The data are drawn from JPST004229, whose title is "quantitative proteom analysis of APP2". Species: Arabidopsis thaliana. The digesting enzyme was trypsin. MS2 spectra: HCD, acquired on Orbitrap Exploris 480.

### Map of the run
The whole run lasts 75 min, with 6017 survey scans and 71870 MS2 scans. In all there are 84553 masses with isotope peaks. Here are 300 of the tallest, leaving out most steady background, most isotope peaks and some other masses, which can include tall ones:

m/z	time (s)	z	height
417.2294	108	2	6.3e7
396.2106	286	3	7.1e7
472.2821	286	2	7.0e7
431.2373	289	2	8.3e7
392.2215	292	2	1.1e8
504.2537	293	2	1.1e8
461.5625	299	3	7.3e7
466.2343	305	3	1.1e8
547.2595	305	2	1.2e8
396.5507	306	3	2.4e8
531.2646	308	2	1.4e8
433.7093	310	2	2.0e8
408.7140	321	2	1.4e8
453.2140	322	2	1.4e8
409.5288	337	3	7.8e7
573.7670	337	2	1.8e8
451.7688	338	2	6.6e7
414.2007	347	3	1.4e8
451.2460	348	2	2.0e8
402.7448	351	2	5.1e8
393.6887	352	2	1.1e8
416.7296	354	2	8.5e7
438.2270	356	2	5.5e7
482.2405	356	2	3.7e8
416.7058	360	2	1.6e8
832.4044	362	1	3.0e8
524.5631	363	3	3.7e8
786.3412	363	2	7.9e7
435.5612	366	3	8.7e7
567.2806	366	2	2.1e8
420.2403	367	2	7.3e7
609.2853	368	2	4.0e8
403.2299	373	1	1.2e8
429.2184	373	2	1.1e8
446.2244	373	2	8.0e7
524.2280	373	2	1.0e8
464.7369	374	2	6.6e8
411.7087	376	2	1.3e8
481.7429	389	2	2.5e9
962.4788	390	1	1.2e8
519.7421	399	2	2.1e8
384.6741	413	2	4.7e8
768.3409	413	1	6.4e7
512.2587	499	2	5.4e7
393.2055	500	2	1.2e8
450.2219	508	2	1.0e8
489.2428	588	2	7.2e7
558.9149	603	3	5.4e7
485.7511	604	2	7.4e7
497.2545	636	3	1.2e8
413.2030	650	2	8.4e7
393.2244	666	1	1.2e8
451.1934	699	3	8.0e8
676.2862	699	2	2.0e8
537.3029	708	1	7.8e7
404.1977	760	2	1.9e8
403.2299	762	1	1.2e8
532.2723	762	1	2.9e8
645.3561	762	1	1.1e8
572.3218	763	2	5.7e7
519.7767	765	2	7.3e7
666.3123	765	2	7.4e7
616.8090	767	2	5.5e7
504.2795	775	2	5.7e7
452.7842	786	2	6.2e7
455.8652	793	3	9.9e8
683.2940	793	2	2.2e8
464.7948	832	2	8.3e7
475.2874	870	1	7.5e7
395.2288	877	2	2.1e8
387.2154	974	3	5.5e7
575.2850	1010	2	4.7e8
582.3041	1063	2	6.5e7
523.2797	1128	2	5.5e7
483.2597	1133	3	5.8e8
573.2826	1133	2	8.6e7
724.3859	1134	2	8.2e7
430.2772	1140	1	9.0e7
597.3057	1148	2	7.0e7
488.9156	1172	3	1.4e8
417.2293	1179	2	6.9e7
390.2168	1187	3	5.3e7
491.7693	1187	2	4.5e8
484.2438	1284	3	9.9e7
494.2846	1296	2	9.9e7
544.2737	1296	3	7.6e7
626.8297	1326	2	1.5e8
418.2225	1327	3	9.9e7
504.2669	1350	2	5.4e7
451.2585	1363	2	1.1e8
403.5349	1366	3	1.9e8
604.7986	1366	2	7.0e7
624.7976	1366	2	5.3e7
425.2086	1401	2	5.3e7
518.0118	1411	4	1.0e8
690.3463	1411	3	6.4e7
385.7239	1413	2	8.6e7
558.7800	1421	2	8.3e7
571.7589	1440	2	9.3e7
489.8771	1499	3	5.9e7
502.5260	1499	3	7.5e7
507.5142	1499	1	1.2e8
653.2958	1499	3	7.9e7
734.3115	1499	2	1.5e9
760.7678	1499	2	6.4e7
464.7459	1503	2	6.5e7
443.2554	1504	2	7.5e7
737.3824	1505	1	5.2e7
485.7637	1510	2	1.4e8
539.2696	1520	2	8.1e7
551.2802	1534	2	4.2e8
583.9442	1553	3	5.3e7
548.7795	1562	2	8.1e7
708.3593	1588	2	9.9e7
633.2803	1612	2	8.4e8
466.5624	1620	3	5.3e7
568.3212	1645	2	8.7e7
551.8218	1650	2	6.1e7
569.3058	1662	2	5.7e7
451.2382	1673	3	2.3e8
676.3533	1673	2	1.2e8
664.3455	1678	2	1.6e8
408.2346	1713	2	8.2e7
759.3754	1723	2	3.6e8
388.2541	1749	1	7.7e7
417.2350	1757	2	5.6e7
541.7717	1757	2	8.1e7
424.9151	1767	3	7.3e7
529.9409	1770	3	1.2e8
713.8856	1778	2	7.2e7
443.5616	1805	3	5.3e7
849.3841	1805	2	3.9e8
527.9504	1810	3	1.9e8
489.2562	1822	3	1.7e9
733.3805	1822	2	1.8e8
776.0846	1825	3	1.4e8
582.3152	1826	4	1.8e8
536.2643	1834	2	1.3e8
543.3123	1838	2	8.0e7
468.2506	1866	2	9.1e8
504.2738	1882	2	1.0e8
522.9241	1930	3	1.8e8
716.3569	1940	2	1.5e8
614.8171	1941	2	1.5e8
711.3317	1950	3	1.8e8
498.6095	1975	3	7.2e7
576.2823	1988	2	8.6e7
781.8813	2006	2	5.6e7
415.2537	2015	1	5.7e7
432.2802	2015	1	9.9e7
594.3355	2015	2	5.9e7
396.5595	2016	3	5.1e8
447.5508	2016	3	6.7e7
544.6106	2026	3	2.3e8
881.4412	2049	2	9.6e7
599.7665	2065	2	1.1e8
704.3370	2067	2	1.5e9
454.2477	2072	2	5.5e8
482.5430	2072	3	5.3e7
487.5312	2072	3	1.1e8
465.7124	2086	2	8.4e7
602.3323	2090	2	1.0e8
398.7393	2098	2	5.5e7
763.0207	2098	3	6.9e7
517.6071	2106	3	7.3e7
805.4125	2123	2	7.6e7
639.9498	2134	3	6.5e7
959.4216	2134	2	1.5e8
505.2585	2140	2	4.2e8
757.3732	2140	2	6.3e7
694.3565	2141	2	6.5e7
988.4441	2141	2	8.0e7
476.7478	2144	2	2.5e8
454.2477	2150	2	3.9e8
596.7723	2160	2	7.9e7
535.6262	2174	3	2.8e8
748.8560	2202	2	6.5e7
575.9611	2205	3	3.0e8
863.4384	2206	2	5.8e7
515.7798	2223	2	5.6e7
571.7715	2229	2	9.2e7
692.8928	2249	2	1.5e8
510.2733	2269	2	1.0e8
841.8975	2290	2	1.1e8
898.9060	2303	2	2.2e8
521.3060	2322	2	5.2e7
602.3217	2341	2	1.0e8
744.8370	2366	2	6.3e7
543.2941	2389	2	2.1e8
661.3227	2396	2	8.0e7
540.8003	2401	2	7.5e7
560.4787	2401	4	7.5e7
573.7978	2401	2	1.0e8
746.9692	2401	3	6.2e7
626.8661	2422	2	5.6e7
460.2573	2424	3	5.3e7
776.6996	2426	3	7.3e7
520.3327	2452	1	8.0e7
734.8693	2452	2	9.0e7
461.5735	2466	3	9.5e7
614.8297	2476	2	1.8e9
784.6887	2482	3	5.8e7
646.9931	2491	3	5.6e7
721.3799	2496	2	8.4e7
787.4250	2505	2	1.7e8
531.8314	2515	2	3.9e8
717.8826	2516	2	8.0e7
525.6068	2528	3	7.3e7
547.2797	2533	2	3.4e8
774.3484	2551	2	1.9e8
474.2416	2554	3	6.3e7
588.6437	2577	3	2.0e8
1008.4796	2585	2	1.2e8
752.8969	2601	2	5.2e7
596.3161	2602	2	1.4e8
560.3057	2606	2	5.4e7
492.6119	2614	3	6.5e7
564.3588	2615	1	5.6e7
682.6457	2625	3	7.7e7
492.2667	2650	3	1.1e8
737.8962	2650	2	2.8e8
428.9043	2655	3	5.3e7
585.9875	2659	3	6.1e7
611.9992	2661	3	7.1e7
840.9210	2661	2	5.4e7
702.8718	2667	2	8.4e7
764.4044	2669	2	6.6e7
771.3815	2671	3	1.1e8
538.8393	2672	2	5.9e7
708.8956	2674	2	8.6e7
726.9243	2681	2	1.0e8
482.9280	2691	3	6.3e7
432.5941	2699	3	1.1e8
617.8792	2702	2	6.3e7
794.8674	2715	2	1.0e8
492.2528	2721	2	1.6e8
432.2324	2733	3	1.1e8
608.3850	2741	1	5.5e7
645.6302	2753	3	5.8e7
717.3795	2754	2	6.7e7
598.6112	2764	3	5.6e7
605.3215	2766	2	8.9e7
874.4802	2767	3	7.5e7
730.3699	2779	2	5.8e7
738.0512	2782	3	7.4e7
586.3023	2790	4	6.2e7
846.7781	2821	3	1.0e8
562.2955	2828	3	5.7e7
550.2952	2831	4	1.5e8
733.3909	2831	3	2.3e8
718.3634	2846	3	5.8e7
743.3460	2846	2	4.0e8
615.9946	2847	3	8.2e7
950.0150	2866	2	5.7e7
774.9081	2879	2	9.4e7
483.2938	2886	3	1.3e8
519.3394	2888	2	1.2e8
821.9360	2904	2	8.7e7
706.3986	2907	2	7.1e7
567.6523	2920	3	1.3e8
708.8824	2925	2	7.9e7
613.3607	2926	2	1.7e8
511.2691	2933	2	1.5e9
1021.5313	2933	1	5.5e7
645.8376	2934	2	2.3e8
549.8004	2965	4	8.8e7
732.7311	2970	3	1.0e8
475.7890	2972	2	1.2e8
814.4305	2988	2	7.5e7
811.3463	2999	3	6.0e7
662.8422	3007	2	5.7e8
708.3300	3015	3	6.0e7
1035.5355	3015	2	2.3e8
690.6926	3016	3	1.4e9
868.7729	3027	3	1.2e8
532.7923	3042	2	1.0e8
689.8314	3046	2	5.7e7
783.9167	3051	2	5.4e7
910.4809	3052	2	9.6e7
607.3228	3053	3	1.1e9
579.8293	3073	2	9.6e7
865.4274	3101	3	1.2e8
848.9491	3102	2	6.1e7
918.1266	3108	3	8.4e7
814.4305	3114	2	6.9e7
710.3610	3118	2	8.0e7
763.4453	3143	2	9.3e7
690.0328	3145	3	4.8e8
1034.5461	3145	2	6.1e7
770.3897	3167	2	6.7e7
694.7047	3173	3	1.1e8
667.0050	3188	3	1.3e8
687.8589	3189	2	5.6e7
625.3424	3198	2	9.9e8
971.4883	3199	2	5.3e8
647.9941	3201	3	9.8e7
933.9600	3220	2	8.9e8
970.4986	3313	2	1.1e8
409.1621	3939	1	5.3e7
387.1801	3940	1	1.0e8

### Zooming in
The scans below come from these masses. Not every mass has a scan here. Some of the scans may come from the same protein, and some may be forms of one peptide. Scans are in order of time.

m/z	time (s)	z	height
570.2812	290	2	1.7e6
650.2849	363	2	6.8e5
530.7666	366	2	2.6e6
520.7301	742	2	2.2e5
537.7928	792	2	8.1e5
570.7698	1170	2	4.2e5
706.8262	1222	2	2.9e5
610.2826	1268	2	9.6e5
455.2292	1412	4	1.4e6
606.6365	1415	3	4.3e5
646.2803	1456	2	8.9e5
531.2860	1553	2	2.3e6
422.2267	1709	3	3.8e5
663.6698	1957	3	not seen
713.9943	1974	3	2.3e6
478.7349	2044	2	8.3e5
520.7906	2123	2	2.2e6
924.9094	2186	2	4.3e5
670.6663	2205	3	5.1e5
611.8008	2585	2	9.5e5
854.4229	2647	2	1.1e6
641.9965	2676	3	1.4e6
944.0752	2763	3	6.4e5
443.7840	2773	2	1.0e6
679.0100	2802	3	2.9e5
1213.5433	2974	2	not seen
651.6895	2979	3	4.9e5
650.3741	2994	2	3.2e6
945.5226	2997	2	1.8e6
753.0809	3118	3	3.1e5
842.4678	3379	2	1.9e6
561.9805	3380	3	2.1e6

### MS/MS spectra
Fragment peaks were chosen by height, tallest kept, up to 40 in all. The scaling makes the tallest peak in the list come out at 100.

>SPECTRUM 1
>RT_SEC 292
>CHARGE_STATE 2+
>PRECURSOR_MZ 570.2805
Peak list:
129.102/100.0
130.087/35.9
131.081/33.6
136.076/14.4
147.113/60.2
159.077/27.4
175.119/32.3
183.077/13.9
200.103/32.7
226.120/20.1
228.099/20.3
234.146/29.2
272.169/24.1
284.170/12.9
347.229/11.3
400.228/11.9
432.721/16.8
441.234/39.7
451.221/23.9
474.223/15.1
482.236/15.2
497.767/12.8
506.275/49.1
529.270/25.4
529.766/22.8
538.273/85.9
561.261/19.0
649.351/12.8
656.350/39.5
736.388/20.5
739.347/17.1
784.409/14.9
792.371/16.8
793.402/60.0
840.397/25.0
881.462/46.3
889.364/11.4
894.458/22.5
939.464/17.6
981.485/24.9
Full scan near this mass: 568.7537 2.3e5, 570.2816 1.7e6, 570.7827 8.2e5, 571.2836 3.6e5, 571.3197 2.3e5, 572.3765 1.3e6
Assigned peaks: 129.10 y1-H2O | 147.11 y1 | 793.40 y8 | 130.09 y1-NH3 | 131.08 a2 | 234.15 y2 | 159.08 b2 | 981.49 y10 | 894.46 y9 | 736.39 y7 | 228.10 b3-H2O | 482.24 y10-H2O++ | 649.35 y6 | 347.23 y3
Shortlist:
  ASSTGSNSTISK (prob. 0.99)
Source protein: Copper-transporting ATPase PAA2, chloroplastic (PAA2, B9DFX7)

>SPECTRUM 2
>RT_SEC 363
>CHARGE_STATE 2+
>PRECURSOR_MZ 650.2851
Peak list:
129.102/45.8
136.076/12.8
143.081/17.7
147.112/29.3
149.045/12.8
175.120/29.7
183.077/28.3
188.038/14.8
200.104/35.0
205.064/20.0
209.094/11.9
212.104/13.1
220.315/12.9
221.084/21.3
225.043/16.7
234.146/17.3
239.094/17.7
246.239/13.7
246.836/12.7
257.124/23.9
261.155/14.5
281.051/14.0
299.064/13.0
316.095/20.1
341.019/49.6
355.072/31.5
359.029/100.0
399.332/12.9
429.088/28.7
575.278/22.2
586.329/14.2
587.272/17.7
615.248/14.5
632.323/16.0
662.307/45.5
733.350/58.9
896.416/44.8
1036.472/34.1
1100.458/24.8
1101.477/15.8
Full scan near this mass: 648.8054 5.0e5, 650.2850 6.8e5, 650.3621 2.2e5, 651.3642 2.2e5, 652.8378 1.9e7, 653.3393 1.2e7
Assigned peaks: 733.35 y7 | 129.10 y1-H2O | 662.31 y6 | 896.42 y8 | 200.10 b2 | 1036.47 y10-CH4SO | 147.11 y1 | 183.08 b2-NH3 | 1100.46 y10 | 257.12 b3 | 575.28 y5 | 261.16 y2 | 136.08 immonium Y
Shortlist:
  AQGM[Oxidation]YASADQNK (prob. 0.99)
Source protein: Dirigent protein 21 (DIR21, Q9SS03)

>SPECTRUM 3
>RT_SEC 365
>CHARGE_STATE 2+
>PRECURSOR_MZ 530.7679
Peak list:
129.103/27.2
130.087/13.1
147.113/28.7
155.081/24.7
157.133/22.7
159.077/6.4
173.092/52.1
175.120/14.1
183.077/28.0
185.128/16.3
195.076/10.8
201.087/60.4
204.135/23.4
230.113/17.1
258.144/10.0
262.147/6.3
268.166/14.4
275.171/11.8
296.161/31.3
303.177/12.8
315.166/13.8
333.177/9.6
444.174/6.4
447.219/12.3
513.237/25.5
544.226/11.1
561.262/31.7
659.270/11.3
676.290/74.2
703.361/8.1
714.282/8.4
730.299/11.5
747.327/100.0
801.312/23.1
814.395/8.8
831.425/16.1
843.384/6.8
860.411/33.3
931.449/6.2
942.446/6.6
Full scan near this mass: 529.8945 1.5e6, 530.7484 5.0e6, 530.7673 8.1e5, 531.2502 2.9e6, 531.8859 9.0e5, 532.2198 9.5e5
Assigned peaks: 147.11 y1 | 129.10 y1-H2O | 230.11 b2 | 831.43 y7 | 130.09 y1-NH3 | 275.17 y2 | 258.14 y2-NH3 | 814.40 y7-NH3 | 703.36 y6 | 942.45 y8-NH3
Shortlist:
  TQQDEAIQK (prob. 0.90)
Source protein: 5-formyltetrahydrofolate cyclo-ligase, mitochondrial (5FCL, Q8L539)
Further peaks fit a co-eluting peptide: EALADNNEGK, 2+, precursor 530.75. Ions: 201.09 b2 | 204.14 y2 | 333.18 y3 | 447.22 y4 | 561.26 y5 | 676.29 y6 | 747.33 y7 | 860.41 y8 | 931.45 y9

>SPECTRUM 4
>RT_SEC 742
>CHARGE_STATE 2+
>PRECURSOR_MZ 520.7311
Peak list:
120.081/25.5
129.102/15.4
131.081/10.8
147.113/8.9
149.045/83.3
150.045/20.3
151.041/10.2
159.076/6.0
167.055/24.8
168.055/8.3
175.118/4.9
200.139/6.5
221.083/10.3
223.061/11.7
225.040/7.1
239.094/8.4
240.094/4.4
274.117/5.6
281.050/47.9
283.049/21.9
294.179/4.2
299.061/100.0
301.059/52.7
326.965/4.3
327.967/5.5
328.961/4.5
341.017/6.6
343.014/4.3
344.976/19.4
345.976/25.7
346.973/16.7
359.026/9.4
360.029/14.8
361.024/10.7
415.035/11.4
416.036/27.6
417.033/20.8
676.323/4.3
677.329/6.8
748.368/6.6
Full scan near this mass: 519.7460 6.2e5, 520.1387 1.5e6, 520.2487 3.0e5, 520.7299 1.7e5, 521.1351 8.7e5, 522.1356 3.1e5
Assigned peaks: 120.08 immonium F | 129.10 y1-H2O | 131.08 a2 | 147.11 y1 | 159.08 b2
Shortlist:
  SATNDFEEK (prob. 0.90)
Source protein: Probable receptor-like protein kinase At5g38990 (At5g38990, Q9FID9)

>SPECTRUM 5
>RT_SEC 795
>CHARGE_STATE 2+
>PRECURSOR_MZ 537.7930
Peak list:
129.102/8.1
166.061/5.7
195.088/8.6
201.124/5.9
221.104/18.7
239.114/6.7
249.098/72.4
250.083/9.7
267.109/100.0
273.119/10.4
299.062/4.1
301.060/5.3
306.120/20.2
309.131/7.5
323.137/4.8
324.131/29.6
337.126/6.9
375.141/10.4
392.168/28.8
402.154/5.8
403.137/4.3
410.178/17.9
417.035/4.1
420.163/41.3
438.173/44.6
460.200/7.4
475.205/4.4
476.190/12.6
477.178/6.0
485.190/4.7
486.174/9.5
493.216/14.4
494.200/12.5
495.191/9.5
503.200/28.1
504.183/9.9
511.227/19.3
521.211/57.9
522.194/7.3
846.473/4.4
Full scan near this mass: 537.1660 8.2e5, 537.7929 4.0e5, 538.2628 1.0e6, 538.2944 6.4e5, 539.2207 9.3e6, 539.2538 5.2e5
Assigned peaks: 201.12 a2 | 846.47 y7
Shortlist:
  EVEETLAKR (prob. 0.60)
  anything else (prob. 0.40)
Source protein: Trigger factor-like protein TIG, Chloroplastic (TIG, Q8S9L5), if the peptide is right

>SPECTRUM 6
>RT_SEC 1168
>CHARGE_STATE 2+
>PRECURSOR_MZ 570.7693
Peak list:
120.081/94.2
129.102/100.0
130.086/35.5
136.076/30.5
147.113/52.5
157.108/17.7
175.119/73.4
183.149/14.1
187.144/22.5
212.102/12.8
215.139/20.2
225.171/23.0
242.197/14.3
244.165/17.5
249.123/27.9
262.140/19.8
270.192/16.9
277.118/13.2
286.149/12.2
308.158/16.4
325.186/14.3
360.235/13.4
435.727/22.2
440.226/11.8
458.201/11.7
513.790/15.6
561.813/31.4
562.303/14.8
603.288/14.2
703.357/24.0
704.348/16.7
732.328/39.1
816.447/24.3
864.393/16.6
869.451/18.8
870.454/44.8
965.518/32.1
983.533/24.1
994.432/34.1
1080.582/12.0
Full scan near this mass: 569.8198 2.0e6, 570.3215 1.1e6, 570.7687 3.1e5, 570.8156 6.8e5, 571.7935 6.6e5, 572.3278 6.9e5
Assigned peaks: 129.10 y1-H2O | 120.08 immonium F | 147.11 y1 | 732.33 b6 | 130.09 y1-NH3 | 994.43 b8 | 136.08 immonium Y | 262.14 y2 | 603.29 b5 | 212.10 b4-NH3++ | 286.15 b2 | 440.23 b4
Shortlist:
  REPGYEFDK (prob. 0.99)
Source protein: NusB/RsmB/TIM44 domain-containing protein (At4g26370, A0A654FSY8)

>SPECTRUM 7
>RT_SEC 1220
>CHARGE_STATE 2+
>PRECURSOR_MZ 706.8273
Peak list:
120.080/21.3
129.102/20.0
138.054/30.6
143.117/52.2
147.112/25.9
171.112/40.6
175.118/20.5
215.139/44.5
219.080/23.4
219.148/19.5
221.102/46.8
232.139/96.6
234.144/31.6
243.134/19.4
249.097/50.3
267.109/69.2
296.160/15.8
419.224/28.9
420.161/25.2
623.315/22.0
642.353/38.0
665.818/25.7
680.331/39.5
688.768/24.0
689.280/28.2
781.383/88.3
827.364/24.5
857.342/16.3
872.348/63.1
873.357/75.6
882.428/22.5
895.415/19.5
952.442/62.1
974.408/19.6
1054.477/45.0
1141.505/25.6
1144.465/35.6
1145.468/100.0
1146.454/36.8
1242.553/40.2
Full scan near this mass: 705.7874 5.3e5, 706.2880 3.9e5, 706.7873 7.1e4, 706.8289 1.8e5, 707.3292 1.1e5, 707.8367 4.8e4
Assigned peaks: 952.44 y10 | 215.14 a2 | 680.33 y7 | 234.14 y2 | 419.22 y4 | 147.11 y1 | 623.32 y6 | 120.08 immonium F | 129.10 y1-H2O | 895.42 y9 | 243.13 b2 | 296.16 b3-H2O
Shortlist:
  ELAM[Oxidation]GSQGGFGQSK (prob. 0.99)
Source protein: AP-4 complex subunit epsilon (At1g31730, Q8L7A9)
Further peaks fit a co-eluting peptide: AVTSGDTPYTSASR, 2+, precursor 706.84. Ions: 171.11 b2 | 175.12 y1 | 781.38 y7 | 882.43 y8 | 1054.48 y10 | 1141.51 y11 | 1242.55 y12

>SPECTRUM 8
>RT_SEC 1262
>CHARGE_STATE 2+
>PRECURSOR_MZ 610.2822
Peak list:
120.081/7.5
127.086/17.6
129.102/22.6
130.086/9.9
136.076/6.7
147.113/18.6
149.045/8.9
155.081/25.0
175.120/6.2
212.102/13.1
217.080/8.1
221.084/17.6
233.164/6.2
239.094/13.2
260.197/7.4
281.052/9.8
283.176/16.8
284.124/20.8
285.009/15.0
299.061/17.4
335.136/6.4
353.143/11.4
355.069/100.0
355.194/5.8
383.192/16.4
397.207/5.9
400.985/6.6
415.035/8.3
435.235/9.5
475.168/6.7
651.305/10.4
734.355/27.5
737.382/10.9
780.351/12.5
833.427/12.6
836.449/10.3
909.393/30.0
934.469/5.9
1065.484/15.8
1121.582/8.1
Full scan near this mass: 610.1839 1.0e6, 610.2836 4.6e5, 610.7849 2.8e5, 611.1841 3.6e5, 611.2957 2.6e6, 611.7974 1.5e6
Assigned peaks: 909.39 y7 | 155.08 b2 | 127.09 a2 | 383.19 int PGVE | 1065.48 y9 | 212.10 b3 | 780.35 y6 | 651.31 y5 | 435.24 y3 | 475.17 int EESE | 136.08 immonium Y | 175.12 y1
Shortlist:
  GPGVEESEPYR (prob. 0.99)
Source protein: Probable glucan 1,3-alpha-glucosidase (PSL5, Q9FN05)

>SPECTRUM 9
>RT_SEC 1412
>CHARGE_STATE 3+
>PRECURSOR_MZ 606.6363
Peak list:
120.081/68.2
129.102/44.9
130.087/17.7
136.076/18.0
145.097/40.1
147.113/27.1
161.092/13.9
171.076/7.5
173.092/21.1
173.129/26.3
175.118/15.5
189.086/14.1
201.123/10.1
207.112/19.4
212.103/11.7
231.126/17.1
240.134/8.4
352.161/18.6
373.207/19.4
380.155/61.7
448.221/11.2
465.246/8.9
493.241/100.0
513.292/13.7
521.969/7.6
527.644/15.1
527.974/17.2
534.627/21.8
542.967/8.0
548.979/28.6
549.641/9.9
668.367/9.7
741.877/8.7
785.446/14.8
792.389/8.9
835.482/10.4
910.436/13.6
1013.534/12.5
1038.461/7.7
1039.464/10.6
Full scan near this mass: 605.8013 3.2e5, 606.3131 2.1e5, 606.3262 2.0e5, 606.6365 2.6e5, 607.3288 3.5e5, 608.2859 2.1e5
Assigned peaks: 120.08 immonium F | 129.10 y1-H2O | 147.11 y1 | 207.11 a2 | 130.09 y1-NH3 | 835.48 y7 | 201.12 y2-NH3 | 792.39 y14++ | 741.88 y13++
Shortlist:
  FSTGNM[Oxidation]DTLHVRPQAK (prob. 0.90)
Source protein: Insulin-degrading enzyme-like 1, peroxisomal (PXM16, O22941)

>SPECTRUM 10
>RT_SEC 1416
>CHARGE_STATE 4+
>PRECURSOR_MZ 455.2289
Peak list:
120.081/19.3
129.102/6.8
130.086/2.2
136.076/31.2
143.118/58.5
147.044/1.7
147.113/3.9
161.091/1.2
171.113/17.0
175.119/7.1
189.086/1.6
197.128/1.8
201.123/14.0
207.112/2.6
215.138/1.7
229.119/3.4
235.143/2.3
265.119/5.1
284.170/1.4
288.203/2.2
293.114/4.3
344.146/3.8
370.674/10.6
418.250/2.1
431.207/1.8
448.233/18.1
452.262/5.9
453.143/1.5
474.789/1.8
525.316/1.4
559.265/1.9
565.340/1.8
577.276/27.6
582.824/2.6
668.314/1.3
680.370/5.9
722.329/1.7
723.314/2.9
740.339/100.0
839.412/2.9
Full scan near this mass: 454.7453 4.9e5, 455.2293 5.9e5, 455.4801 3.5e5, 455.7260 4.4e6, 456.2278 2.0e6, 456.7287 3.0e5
Assigned peaks: 120.08 immonium F | 201.12 y2-NH3 | 129.10 y1-H2O | 147.11 y1 | 582.82 y10++ | 207.11 a2 | 130.09 y1-NH3 | 418.25 y7++ | 474.79 y8++ | 525.32 y9++
Shortlist:
  FSTGNM[Oxidation]DTLHVRPQAK (prob. 0.90)
Source protein: Insulin-degrading enzyme-like 1, peroxisomal (PXM16, O22941)

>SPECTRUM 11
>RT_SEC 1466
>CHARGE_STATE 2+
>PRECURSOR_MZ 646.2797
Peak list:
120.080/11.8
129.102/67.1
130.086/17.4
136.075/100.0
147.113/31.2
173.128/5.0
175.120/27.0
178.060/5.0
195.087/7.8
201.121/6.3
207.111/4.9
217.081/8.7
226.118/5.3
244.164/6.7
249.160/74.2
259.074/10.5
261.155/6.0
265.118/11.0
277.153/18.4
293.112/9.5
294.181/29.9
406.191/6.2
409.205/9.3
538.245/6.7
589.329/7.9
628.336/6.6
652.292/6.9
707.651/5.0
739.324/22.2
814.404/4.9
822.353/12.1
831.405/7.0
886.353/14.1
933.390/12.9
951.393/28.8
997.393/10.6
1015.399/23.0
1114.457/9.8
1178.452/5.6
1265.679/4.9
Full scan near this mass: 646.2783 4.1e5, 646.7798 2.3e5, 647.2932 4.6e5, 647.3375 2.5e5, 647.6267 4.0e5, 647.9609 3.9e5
Assigned peaks: 136.08 immonium Y | 249.16 a2 | 129.10 y1-H2O | 147.11 y1 | 294.18 y2 | 1015.40 y8 | 739.32 y6 | 277.15 b2 | 130.09 y1-NH3 | 886.35 y7 | 822.35 y7-CH4SO | 120.08 immonium F | 265.12 int YE-CO | 997.39 y8-H2O | 1114.46 y9-CH4SO | 293.11 int YE | 409.21 y3 | 652.29 y5 | 538.25 y4 | 406.19 b3 | 1178.45 y9
Shortlist:
  LYEM[Oxidation]SNEDFK (prob. 0.99)
Source protein: Insulin-degrading enzyme-like 1, peroxisomal (PXM16, O22941)

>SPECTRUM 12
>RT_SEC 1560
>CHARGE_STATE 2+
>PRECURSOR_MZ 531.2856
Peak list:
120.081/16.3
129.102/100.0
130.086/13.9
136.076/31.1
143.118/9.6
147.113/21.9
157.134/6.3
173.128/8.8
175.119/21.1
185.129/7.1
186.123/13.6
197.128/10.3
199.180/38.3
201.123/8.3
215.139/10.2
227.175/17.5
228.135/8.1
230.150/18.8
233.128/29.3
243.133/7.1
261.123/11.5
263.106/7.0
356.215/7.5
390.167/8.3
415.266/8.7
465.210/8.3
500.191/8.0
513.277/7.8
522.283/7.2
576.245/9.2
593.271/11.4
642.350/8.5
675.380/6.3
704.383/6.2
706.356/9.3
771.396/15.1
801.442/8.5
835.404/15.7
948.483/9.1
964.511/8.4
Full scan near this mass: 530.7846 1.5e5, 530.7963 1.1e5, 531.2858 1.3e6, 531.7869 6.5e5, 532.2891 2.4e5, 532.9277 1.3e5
Assigned peaks: 129.10 y1-H2O | 199.18 a2 | 147.11 y1 | 230.15 y2-CH4SO | 227.18 b2 | 835.40 y7 | 771.40 y7-CH4SO | 130.09 y1-NH3 | 593.27 y5 | 706.36 y6 | 576.25 y5-NH3 | 948.48 y8 | 465.21 y4 | 356.22 b3 | 522.28 parent-H2O++
Shortlist:
  LLEIQGNM[Oxidation]K (prob. 0.99)
Source protein: Trigger factor-like protein TIG, Chloroplastic (TIG, Q8S9L5)

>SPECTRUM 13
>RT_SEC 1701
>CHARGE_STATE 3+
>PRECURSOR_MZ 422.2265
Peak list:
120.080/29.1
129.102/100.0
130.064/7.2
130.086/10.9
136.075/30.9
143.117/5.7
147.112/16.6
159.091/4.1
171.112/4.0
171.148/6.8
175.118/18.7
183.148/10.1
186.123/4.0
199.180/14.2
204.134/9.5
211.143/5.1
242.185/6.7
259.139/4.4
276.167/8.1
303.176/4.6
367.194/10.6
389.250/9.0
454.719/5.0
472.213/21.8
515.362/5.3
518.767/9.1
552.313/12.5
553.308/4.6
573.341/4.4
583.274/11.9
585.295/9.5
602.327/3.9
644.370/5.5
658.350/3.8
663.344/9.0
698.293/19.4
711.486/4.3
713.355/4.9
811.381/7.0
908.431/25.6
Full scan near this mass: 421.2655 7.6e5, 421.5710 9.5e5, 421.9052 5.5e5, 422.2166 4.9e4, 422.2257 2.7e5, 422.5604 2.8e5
Assigned peaks: 136.08 immonium Y | 472.21 b4 | 175.12 y1 | 552.31 y4 | 585.30 b5 | 663.34 y5-NH3 | 389.25 y3 | 276.17 y2 | 713.36 b6 | 259.14 y2-NH3 | 186.12 y3-H2O++
Shortlist:
  DRAEIQYITR (prob. 0.99)
Source protein: Trigger factor-like protein TIG, Chloroplastic (TIG, Q8S9L5)

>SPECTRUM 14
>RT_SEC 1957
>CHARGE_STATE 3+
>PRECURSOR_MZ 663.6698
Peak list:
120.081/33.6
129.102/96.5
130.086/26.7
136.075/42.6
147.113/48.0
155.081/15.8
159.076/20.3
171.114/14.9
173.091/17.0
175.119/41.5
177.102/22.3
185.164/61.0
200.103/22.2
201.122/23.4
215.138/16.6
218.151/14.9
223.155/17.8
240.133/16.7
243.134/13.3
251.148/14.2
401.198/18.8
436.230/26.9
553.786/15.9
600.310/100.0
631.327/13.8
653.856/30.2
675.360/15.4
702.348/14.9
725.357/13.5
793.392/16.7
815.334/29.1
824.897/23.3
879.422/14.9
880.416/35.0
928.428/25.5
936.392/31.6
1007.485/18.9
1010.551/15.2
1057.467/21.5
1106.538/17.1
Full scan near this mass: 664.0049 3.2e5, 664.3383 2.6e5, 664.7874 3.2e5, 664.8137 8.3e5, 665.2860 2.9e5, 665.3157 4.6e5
Assigned peaks: 129.10 y1-H2O | 185.16 a2 | 147.11 y1 | 880.42 y16-NH3++ | 130.09 y1-NH3 | 201.12 y2-NH3 | 824.90 y15++ | 1007.49 y9 | 401.20 y4-NH3 | 1106.54 y10 | 553.79 y10++ | 675.36 y6 | 218.15 y2 | 725.36 y13++
Shortlist:
  VLQAQDDIVNAM[Oxidation]KEEAAK (prob. 0.90)
Source protein: V-type proton ATPase subunit E3 (VHA-E3, P0CAN7)

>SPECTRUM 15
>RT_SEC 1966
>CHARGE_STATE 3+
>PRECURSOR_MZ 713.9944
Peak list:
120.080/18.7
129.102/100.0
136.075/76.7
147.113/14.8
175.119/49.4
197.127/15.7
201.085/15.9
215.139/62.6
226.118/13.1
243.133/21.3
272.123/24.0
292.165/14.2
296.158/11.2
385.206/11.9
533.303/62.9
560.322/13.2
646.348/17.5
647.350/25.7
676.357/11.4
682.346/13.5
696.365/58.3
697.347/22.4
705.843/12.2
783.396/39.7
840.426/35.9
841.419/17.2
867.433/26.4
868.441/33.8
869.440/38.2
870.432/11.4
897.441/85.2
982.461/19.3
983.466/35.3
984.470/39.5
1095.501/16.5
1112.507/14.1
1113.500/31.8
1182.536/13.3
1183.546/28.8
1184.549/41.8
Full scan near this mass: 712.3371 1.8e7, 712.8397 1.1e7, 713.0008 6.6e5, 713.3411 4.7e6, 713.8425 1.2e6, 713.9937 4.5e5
Assigned peaks: 897.44 y9 | 136.08 immonium Y | 533.30 y5 | 696.37 y6 | 175.12 y1 | 783.40 y7 | 840.43 y8 | 272.12 int DGV | 1095.50 y11-CH4SO | 292.17 b2 | 1182.54 y12-CH4SO | 385.21 int DGVL | 676.36 b6
Shortlist:
  YKDGVLM[Oxidation]ASDM[Oxidation]GGSYGSTLR (prob. 0.90)
Source protein: Proteasome subunit beta type-4 (PBG1, Q7DLR9)

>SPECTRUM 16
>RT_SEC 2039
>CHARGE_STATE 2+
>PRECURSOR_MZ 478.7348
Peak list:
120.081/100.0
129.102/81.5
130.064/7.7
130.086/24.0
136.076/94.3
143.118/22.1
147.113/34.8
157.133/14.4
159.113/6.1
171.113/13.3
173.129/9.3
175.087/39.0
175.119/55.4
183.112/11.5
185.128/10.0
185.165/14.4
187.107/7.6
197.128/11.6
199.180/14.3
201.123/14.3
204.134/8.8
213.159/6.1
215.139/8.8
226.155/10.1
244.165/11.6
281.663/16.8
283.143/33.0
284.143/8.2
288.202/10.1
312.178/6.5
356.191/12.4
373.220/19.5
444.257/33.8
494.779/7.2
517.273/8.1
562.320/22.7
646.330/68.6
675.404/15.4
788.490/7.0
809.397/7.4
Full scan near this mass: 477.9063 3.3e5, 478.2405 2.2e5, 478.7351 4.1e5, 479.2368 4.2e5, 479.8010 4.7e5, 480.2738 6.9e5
Assigned peaks: -
Shortlist: no confident match

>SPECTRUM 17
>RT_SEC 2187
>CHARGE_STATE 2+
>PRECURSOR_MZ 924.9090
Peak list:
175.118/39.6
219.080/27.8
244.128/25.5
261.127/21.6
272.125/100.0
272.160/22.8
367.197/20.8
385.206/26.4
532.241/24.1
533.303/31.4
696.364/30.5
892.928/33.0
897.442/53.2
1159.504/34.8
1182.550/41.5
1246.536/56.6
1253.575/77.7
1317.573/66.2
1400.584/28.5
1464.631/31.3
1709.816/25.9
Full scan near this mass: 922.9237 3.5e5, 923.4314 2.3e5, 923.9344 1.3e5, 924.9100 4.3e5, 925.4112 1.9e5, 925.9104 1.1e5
Compared with scan 15, the neutral mass is about 291.16 Da lighter. The peaks in common include scan 15's y1, y5, y6 and y9. Moved by the same mass: that scan's b6 to 385.21 (b4 here).
Assigned peaks: 272.13 b3 | 1253.58 y13-CH4SO | 1317.57 y13 | 1246.54 y12 | 897.44 y9 | 175.12 y1 | 1159.50 y11 | 533.30 y5 | 696.36 y6 | 219.08 int M[Oxidation]A | 385.21 b4 | 244.13 a3 | 532.24 b5 | 261.13 int LM[Oxidation] | 367.20 b4-H2O
Shortlist:
  DGVLM[Oxidation]ASDM[Oxidation]GGSYGSTLR (prob. 0.99)
Source protein: Proteasome subunit beta type-4 (PBG1, Q7DLR9)

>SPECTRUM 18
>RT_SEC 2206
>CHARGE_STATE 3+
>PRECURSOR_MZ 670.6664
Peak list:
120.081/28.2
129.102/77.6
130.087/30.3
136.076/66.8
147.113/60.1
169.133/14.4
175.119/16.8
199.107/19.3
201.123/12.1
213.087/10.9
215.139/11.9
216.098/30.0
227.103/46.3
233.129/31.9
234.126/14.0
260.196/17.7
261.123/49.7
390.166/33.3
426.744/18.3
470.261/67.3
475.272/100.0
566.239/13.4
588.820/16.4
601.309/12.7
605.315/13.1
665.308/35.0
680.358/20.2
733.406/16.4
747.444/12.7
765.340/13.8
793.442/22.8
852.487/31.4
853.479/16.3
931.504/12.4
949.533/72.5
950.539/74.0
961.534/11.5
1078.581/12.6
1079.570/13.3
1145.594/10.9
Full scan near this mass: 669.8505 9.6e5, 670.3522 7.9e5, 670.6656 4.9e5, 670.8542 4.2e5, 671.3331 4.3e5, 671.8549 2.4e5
Assigned peaks: 129.10 y1-H2O | 147.11 y1 | 665.31 b5 | 130.09 y1-NH3 | 120.08 immonium F | 260.20 y2 | 733.41 y6 | 566.24 b4 | 605.32 y5 | 601.31 b5-CH4SO
Shortlist:
  RM[Oxidation]DFVPDESAIKTDEIK (prob. 0.90)
Source protein: Small ribosomal subunit protein eS17z (RPS17A, P49205) (or a close relative)
Further peaks fit a co-eluting peptide: YPEPPLATPPEK, 2+, precursor 669.85. Ions: 261.12 b2 | 390.17 b3 | 470.26 y4 | 852.49 y8 | 949.53 y9 | 1078.58 y10

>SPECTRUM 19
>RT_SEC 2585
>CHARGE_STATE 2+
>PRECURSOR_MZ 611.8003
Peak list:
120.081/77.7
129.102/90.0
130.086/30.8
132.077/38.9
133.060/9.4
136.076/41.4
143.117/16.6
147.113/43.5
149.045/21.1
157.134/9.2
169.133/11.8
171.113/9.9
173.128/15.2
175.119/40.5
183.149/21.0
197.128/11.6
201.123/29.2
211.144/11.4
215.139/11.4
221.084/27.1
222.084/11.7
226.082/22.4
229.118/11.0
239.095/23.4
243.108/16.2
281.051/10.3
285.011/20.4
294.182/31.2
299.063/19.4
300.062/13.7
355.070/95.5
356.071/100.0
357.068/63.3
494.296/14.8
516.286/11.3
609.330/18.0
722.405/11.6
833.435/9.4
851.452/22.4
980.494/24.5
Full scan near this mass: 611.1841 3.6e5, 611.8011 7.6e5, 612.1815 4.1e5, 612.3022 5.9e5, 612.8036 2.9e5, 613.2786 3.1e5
Assigned peaks: 129.10 y1-H2O | 120.08 immonium F | 147.11 y1 | 294.18 y2 | 130.09 y1-NH3 | 980.49 y8 | 226.08 b2-NH3 | 851.45 y7 | 609.33 y5 | 243.11 b2 | 494.30 y4 | 722.41 y6 | 833.44 y7-H2O
Shortlist:
  NQEELDSIFK (prob. 0.99)
Source protein: 5-formyltetrahydrofolate cyclo-ligase, mitochondrial (5FCL, Q8L539)

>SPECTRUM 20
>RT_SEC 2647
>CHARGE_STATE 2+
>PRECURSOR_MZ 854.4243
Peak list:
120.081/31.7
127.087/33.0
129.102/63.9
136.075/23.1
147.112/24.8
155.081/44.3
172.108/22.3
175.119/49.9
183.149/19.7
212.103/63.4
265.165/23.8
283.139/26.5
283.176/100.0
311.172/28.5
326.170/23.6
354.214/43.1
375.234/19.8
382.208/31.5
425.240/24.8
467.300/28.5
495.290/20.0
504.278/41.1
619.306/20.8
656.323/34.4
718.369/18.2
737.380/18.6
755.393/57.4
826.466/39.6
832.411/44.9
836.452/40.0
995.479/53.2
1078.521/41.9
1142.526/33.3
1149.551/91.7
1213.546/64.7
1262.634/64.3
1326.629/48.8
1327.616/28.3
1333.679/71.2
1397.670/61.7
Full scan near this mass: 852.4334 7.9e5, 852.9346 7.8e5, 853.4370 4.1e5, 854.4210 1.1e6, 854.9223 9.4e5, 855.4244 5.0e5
Assigned peaks: 283.18 a4 | 1149.55 y10-CH4SO | 1333.68 y12-CH4SO | 1213.55 y10 | 1262.63 y11-CH4SO | 212.10 b3 | 1397.67 y12 | 995.48 y8 | 175.12 y1 | 1326.63 y11 | 832.41 y7 | 155.08 b2 | 354.21 a5 | 1078.52 y9-CH4SO | 504.28 y4 | 1142.53 y9 | 127.09 a2 | 382.21 b5 | 467.30 a6 | 311.17 b4 | 136.08 immonium Y | 619.31 y5 | 495.29 b6 | 375.23 y3 | 718.37 y6
Shortlist:
  GPGVALAM[Oxidation]YNVDESIR (prob. 0.99)
Source protein: Isocitrate dehydrogenase [NADP], chloroplastic/mitochondrial (At5g14590, Q8LPJ5)

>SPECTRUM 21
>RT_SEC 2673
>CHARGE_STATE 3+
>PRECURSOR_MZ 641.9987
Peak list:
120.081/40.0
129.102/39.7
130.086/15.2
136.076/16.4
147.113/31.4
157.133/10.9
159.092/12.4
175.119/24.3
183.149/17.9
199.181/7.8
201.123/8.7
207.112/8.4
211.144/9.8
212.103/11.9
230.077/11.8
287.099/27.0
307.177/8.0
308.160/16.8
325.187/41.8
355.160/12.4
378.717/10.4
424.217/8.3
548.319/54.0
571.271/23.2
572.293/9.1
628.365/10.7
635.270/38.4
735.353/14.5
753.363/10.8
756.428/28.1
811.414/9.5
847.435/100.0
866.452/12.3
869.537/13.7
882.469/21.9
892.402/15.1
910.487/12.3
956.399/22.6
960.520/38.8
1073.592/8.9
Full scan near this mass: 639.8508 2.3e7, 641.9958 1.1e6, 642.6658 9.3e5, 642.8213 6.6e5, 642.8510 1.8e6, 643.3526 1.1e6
Assigned peaks: 120.08 immonium F | 129.10 y1-H2O | 635.27 y5 | 147.11 y1 | 756.43 b7 | 571.27 y5-CH4SO | 956.40 y8 | 130.09 y1-NH3 | 892.40 y8-CH4SO | 212.10 y3++ | 157.13 a2 | 628.37 b6 | 378.72 b7++
Shortlist:
  ALKDSIQIVSSFPDM[Oxidation]EK (prob. 0.90)
Source protein: Trigger factor-like protein TIG, Chloroplastic (TIG, Q8S9L5)

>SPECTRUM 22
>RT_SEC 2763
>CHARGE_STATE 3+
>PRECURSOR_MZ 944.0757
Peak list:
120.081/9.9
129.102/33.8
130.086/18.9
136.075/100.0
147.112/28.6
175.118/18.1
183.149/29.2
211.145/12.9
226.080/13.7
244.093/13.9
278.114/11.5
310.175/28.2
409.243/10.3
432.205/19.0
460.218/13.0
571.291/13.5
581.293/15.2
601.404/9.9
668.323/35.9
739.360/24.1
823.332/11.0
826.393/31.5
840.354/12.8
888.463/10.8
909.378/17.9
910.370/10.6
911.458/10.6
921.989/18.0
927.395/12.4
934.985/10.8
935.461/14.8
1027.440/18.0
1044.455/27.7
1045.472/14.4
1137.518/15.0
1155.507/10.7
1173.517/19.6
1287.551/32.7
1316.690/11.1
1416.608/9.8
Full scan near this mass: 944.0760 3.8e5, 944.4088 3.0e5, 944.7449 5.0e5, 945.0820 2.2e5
Assigned peaks: 136.08 immonium Y | 668.32 y6 | 129.10 y1-H2O | 1287.55 y11 | 826.39 y8 | 183.15 int PI-CO | 147.11 y1 | 310.18 y2 | 1044.46 y9 | 739.36 y7 | 1173.52 y10 | 130.09 y1-NH3 | 1027.44 y9-NH3 | 909.38 b9-H2O | 581.29 y5 | 1137.52 b11 | 244.09 int NE | 226.08 int NE-H2O | 211.15 int PI | 840.35 b8 | 278.11 int YN | 823.33 b8-NH3 | 1155.51 y10-H2O | 409.24 y3
Shortlist:
  YGANVDGYSPIYNENEW[Dioxidation]SASGDVYK (prob. 0.90)
Source protein: Photosystem II 10 kDa polypeptide, chloroplastic (PSBR, P27202)

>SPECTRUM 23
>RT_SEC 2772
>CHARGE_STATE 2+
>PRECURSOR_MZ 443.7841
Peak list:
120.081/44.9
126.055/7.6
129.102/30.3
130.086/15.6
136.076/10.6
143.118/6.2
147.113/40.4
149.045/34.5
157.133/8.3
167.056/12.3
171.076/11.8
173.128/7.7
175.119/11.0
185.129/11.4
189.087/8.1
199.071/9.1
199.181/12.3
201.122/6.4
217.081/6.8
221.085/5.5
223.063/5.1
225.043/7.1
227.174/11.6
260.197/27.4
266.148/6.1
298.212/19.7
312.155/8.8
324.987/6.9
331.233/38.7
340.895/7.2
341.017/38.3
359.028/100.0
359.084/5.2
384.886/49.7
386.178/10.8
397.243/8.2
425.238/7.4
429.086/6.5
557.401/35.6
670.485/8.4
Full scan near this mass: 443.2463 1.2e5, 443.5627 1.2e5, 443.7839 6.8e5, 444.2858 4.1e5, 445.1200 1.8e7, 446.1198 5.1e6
Assigned peaks: 147.11 y1 | 331.23 y3 | 557.40 y5 | 129.10 y1-H2O | 260.20 y2 | 298.21 int LLA | 130.09 y1-NH3 | 199.07 b2-H2O | 312.16 b3-H2O | 670.49 y6 | 189.09 a2 | 425.24 b4-H2O | 217.08 b2
Shortlist:
  ESLLLALK (prob. 0.99)
Source protein: Probable plastid-lipid-associated protein 13, chloroplastic (PAP13, Q8S9M1)

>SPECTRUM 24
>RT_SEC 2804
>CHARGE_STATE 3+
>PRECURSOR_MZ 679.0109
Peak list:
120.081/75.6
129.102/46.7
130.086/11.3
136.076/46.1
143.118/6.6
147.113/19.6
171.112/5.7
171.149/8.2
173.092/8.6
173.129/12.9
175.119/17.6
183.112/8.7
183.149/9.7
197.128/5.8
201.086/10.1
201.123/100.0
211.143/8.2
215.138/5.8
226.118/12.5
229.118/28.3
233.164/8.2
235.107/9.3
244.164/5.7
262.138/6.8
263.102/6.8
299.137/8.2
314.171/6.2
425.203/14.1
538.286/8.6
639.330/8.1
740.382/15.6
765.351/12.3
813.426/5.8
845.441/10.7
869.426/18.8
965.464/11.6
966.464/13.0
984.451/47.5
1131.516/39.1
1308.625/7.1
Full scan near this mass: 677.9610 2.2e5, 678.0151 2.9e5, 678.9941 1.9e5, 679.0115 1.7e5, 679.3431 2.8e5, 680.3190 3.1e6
Assigned peaks: 120.08 immonium F | 175.12 y1 | 966.46 y8 13C | 765.35 y6 | 965.46 y8 | 845.44 b7
Shortlist:
  KM[Oxidation]VEVEIPQSLFEEQGR (prob. 0.90)
Source protein: Trigger factor-like protein TIG, Chloroplastic (TIG, Q8S9L5)

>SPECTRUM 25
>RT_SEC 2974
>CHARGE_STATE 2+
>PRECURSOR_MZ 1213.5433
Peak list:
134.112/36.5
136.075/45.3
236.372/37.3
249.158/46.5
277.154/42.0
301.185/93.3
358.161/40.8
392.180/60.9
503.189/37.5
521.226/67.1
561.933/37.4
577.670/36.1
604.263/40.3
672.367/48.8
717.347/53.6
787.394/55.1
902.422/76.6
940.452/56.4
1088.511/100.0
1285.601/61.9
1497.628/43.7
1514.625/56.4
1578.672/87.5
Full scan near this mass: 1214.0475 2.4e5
Assigned peaks: 1088.51 y10 | 301.19 y3 | 1578.67 y14 | 902.42 y9 | 521.23 b4 | 392.18 b3 | 787.39 y8 | 717.35 b6-H2O | 672.37 y7 | 249.16 a2 | 136.08 immonium Y | 277.15 b2 | 358.16 int LDE
Shortlist:
  YLDELTLNDNM[Oxidation]WDDGNSLGPK (prob. 0.90)
Source protein: Proteasome subunit beta type-4 (PBG1, Q7DLR9)

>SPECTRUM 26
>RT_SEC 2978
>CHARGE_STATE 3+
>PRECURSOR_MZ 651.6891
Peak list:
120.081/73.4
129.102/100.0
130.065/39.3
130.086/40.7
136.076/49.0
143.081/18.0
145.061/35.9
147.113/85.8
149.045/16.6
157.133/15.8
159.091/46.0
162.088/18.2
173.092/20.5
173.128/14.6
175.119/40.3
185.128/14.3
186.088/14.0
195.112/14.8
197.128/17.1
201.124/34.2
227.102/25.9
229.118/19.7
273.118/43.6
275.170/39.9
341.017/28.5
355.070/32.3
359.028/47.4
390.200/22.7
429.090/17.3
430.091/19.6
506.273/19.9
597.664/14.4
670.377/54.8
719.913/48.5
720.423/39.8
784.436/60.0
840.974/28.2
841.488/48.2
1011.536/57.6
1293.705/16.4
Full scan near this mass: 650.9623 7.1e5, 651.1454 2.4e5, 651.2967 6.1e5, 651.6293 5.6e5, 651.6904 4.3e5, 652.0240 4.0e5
Assigned peaks: 129.10 y1-H2O | 147.11 y1 | 784.44 y14++ | 670.38 y12++ | 719.91 y13++ | 159.09 immonium W | 273.12 b3 | 130.09 y1-NH3 | 275.17 y3 | 145.06 b2 | 201.12 y2-NH3 | 840.97 y15++ | 390.20 y4
Shortlist:
  SGQLEVGILRPNWLDGAK (prob. 0.90)
Source protein: Uncharacterized protein At4g14100 (At4g14100, Q67YC9)

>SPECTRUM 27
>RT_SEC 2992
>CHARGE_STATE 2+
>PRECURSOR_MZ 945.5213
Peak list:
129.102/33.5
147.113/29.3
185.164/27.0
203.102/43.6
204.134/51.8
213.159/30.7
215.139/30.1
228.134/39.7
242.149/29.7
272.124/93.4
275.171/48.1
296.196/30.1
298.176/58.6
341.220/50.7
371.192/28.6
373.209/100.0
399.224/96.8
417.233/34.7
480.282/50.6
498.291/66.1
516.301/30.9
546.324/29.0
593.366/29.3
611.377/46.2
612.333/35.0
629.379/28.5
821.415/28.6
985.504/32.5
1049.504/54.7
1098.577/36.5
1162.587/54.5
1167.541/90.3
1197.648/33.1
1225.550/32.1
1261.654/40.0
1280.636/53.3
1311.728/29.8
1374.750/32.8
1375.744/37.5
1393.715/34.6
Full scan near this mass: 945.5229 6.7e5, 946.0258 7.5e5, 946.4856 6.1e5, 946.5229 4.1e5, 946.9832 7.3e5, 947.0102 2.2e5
Assigned peaks: 399.22 b4-H2O | 498.29 b5-H2O | 298.18 b3-H2O | 1049.50 y11 | 1162.59 y12 | 204.13 y2 | 275.17 y3 | 611.38 b6-H2O | 203.10 b2 | 1261.65 y13 | 228.13 int LN | 1375.74 y14 13C | 417.23 b4 | 129.10 y1-H2O | 1374.75 y14 | 985.50 y11-CH4SO | 516.30 b5 | 213.16 int VL | 215.14 int TI | 242.15 int LAG | 147.11 y1 | 546.32 y6 | 821.42 y9 | 185.16 int VL-CO
Shortlist:
  TTITVLVLNNGAM[Oxidation]SALAGK (prob. 0.98)
Source protein: Fasciclin-like arabinogalactan protein 8 (FLA8, O22126)

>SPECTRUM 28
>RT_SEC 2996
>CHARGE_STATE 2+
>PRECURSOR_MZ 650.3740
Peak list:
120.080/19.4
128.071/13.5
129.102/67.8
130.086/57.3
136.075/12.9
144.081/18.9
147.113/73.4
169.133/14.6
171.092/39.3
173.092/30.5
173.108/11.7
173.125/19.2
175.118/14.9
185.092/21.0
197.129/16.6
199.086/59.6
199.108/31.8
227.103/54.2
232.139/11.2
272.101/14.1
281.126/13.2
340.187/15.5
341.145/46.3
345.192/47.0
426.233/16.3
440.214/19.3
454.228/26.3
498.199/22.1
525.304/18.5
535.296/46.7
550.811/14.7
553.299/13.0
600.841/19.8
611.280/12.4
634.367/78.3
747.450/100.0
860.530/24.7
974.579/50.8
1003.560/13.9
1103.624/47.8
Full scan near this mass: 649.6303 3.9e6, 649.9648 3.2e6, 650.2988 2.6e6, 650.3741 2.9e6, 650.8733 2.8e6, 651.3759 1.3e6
Assigned peaks: 747.45 y7 | 634.37 y6 | 974.58 y9 | 1103.62 y10 | 535.30 y5 | 341.15 int PEN | 454.23 int PENI | 860.53 y8 | 600.84 y11++ | 120.08 immonium F | 440.21 b4 | 525.30 a5 | 197.13 b2 | 175.12 y1 | 169.13 a2 | 553.30 b5 | 232.14 y2
Shortlist:
  VPENIIVGFVGR (prob. 0.99)
Source protein: Trigger factor-like protein TIG, Chloroplastic (TIG, Q8S9L5)

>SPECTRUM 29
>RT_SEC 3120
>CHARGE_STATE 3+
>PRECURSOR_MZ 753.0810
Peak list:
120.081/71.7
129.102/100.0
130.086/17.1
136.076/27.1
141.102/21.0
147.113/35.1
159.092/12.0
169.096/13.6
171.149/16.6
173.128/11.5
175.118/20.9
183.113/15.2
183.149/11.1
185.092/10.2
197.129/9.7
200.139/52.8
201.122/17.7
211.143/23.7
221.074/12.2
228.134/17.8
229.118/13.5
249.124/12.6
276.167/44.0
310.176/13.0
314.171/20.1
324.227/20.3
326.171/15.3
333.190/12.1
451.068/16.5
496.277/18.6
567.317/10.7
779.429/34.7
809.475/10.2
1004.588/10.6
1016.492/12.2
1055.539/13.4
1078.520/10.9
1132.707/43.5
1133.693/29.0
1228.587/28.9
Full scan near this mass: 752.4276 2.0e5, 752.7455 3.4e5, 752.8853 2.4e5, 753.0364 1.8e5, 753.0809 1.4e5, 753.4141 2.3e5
Assigned peaks: 129.10 y1-H2O | 1132.71 y10 | 147.11 y1 | 136.08 immonium Y | 141.10 a2 | 324.23 int PLI | 496.28 y4 | 130.09 y1-NH3 | 169.10 b2 | 310.18 y2 | 809.48 y7
Shortlist:
  APNQGDGDQIKPLILSLSVYK picked at isotope +1 (prob. 0.90)
Source protein: Probable glucan 1,3-alpha-glucosidase (PSL5, Q9FN05)

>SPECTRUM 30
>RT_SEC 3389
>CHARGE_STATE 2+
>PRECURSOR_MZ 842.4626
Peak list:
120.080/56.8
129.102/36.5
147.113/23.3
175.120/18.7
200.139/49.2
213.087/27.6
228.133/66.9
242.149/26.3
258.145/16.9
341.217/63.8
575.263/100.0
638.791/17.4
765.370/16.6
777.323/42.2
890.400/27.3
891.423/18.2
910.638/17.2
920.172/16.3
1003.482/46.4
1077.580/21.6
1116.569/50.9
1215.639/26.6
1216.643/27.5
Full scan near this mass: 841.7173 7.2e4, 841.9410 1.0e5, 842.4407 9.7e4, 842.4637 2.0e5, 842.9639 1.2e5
Assigned peaks: 575.26 y5 | 228.13 b2 | 341.22 b3 | 1116.57 y10 | 200.14 a2 | 1003.48 y9 | 777.32 y7 | 129.10 y1-H2O | 213.09 int DP | 1216.64 y11 13C | 890.40 y8 | 1215.64 y11 | 242.15 int LQ | 147.11 y1
Shortlist:
  NLLQVLLISDPDTDK (prob. 0.99)
Source protein: Insulin-degrading enzyme-like 1, peroxisomal (PXM16, O22941)

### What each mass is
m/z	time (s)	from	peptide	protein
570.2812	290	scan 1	ASSTGSNSTISK	PAA2
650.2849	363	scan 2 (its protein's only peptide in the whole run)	AQGM[Oxidation]YASADQNK	DIR21 (rests on one peptide)
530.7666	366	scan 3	TQQDEAIQK	5FCL
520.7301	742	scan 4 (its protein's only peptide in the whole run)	SATNDFEEK	At5g38990 (rests on one peptide)
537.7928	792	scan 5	EVEETLAKR (uncertain)	TIG, if the peptide is right
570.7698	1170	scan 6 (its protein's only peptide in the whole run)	REPGYEFDK	NusB/RsmB/TIM44 domain-containing protein (A0A654FSY8) (rests on one peptide)
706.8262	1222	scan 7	ELAM[Oxidation]GSQGGFGQSK	At1g31730
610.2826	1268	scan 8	GPGVEESEPYR	PSL5
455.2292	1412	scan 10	FSTGNM[Oxidation]DTLHVRPQAK	PXM16
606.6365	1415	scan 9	FSTGNM[Oxidation]DTLHVRPQAK	PXM16
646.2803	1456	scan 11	LYEM[Oxidation]SNEDFK	PXM16
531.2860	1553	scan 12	LLEIQGNM[Oxidation]K	TIG
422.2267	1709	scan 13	DRAEIQYITR	TIG
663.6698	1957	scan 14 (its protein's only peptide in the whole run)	VLQAQDDIVNAM[Oxidation]KEEAAK	VHA-E3 (rests on one peptide)
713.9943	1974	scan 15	YKDGVLM[Oxidation]ASDM[Oxidation]GGSYGSTLR	PBG1
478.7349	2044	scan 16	unknown	-
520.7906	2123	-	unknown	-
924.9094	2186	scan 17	DGVLM[Oxidation]ASDM[Oxidation]GGSYGSTLR	PBG1
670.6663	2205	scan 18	RM[Oxidation]DFVPDESAIKTDEIK	RPS17A (or a close relative)
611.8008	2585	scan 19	NQEELDSIFK	5FCL
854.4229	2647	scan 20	GPGVALAM[Oxidation]YNVDESIR	At5g14590
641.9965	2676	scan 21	ALKDSIQIVSSFPDM[Oxidation]EK	TIG
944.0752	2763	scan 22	YGANVDGYSPIYNENEW[Dioxidation]SASGDVYK	PSBR
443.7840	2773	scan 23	ESLLLALK	PAP13
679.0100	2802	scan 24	KM[Oxidation]VEVEIPQSLFEEQGR	TIG
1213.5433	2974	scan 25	YLDELTLNDNM[Oxidation]WDDGNSLGPK	PBG1
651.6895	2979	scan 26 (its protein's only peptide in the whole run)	SGQLEVGILRPNWLDGAK	At4g14100 (rests on one peptide)
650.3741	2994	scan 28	VPENIIVGFVGR	TIG
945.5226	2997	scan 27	TTITVLVLNNGAM[Oxidation]SALAGK	FLA8
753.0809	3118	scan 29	APNQGDGDQIKPLILSLSVYK picked at isotope +1	PSL5
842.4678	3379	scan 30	NLLQVLLISDPDTDK	PXM16
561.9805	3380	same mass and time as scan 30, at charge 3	NLLQVLLISDPDTDK	PXM16

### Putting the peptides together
- Scans 3 and 19: 2 peptides of 5-formyltetrahydrofolate cyclo-ligase, mitochondrial (5FCL, Q8L539). These scans cover residues 49-58 and 80-88 of its 277 residues.
- Scans 8 and 29: 2 peptides of Probable glucan 1,3-alpha-glucosidase (PSL5, Q9FN05). These scans cover residues 68-88 and 243-253 of its 921 residues.
- Scans 9, 10, 11 and 30: 3 peptides of Insulin-degrading enzyme-like 1, peroxisomal (PXM16, O22941). These scans cover residues 32-46, 179-194 and 839-848 of its 970 residues.
- Scans 12, 13, 21, 24 and 28: 5 peptides of Trigger factor-like protein TIG, Chloroplastic (TIG, Q8S9L5). These scans cover residues 145-156, 183-199, 413-429, 436-444 and 538-547 of its 547 residues. Scan 5 may belong here too.
- Scans 15, 17 and 25: 3 peptides of Proteasome subunit beta type-4 (PBG1, Q7DLR9). These scans cover residues 39-58 and 89-109 of its 246 residues.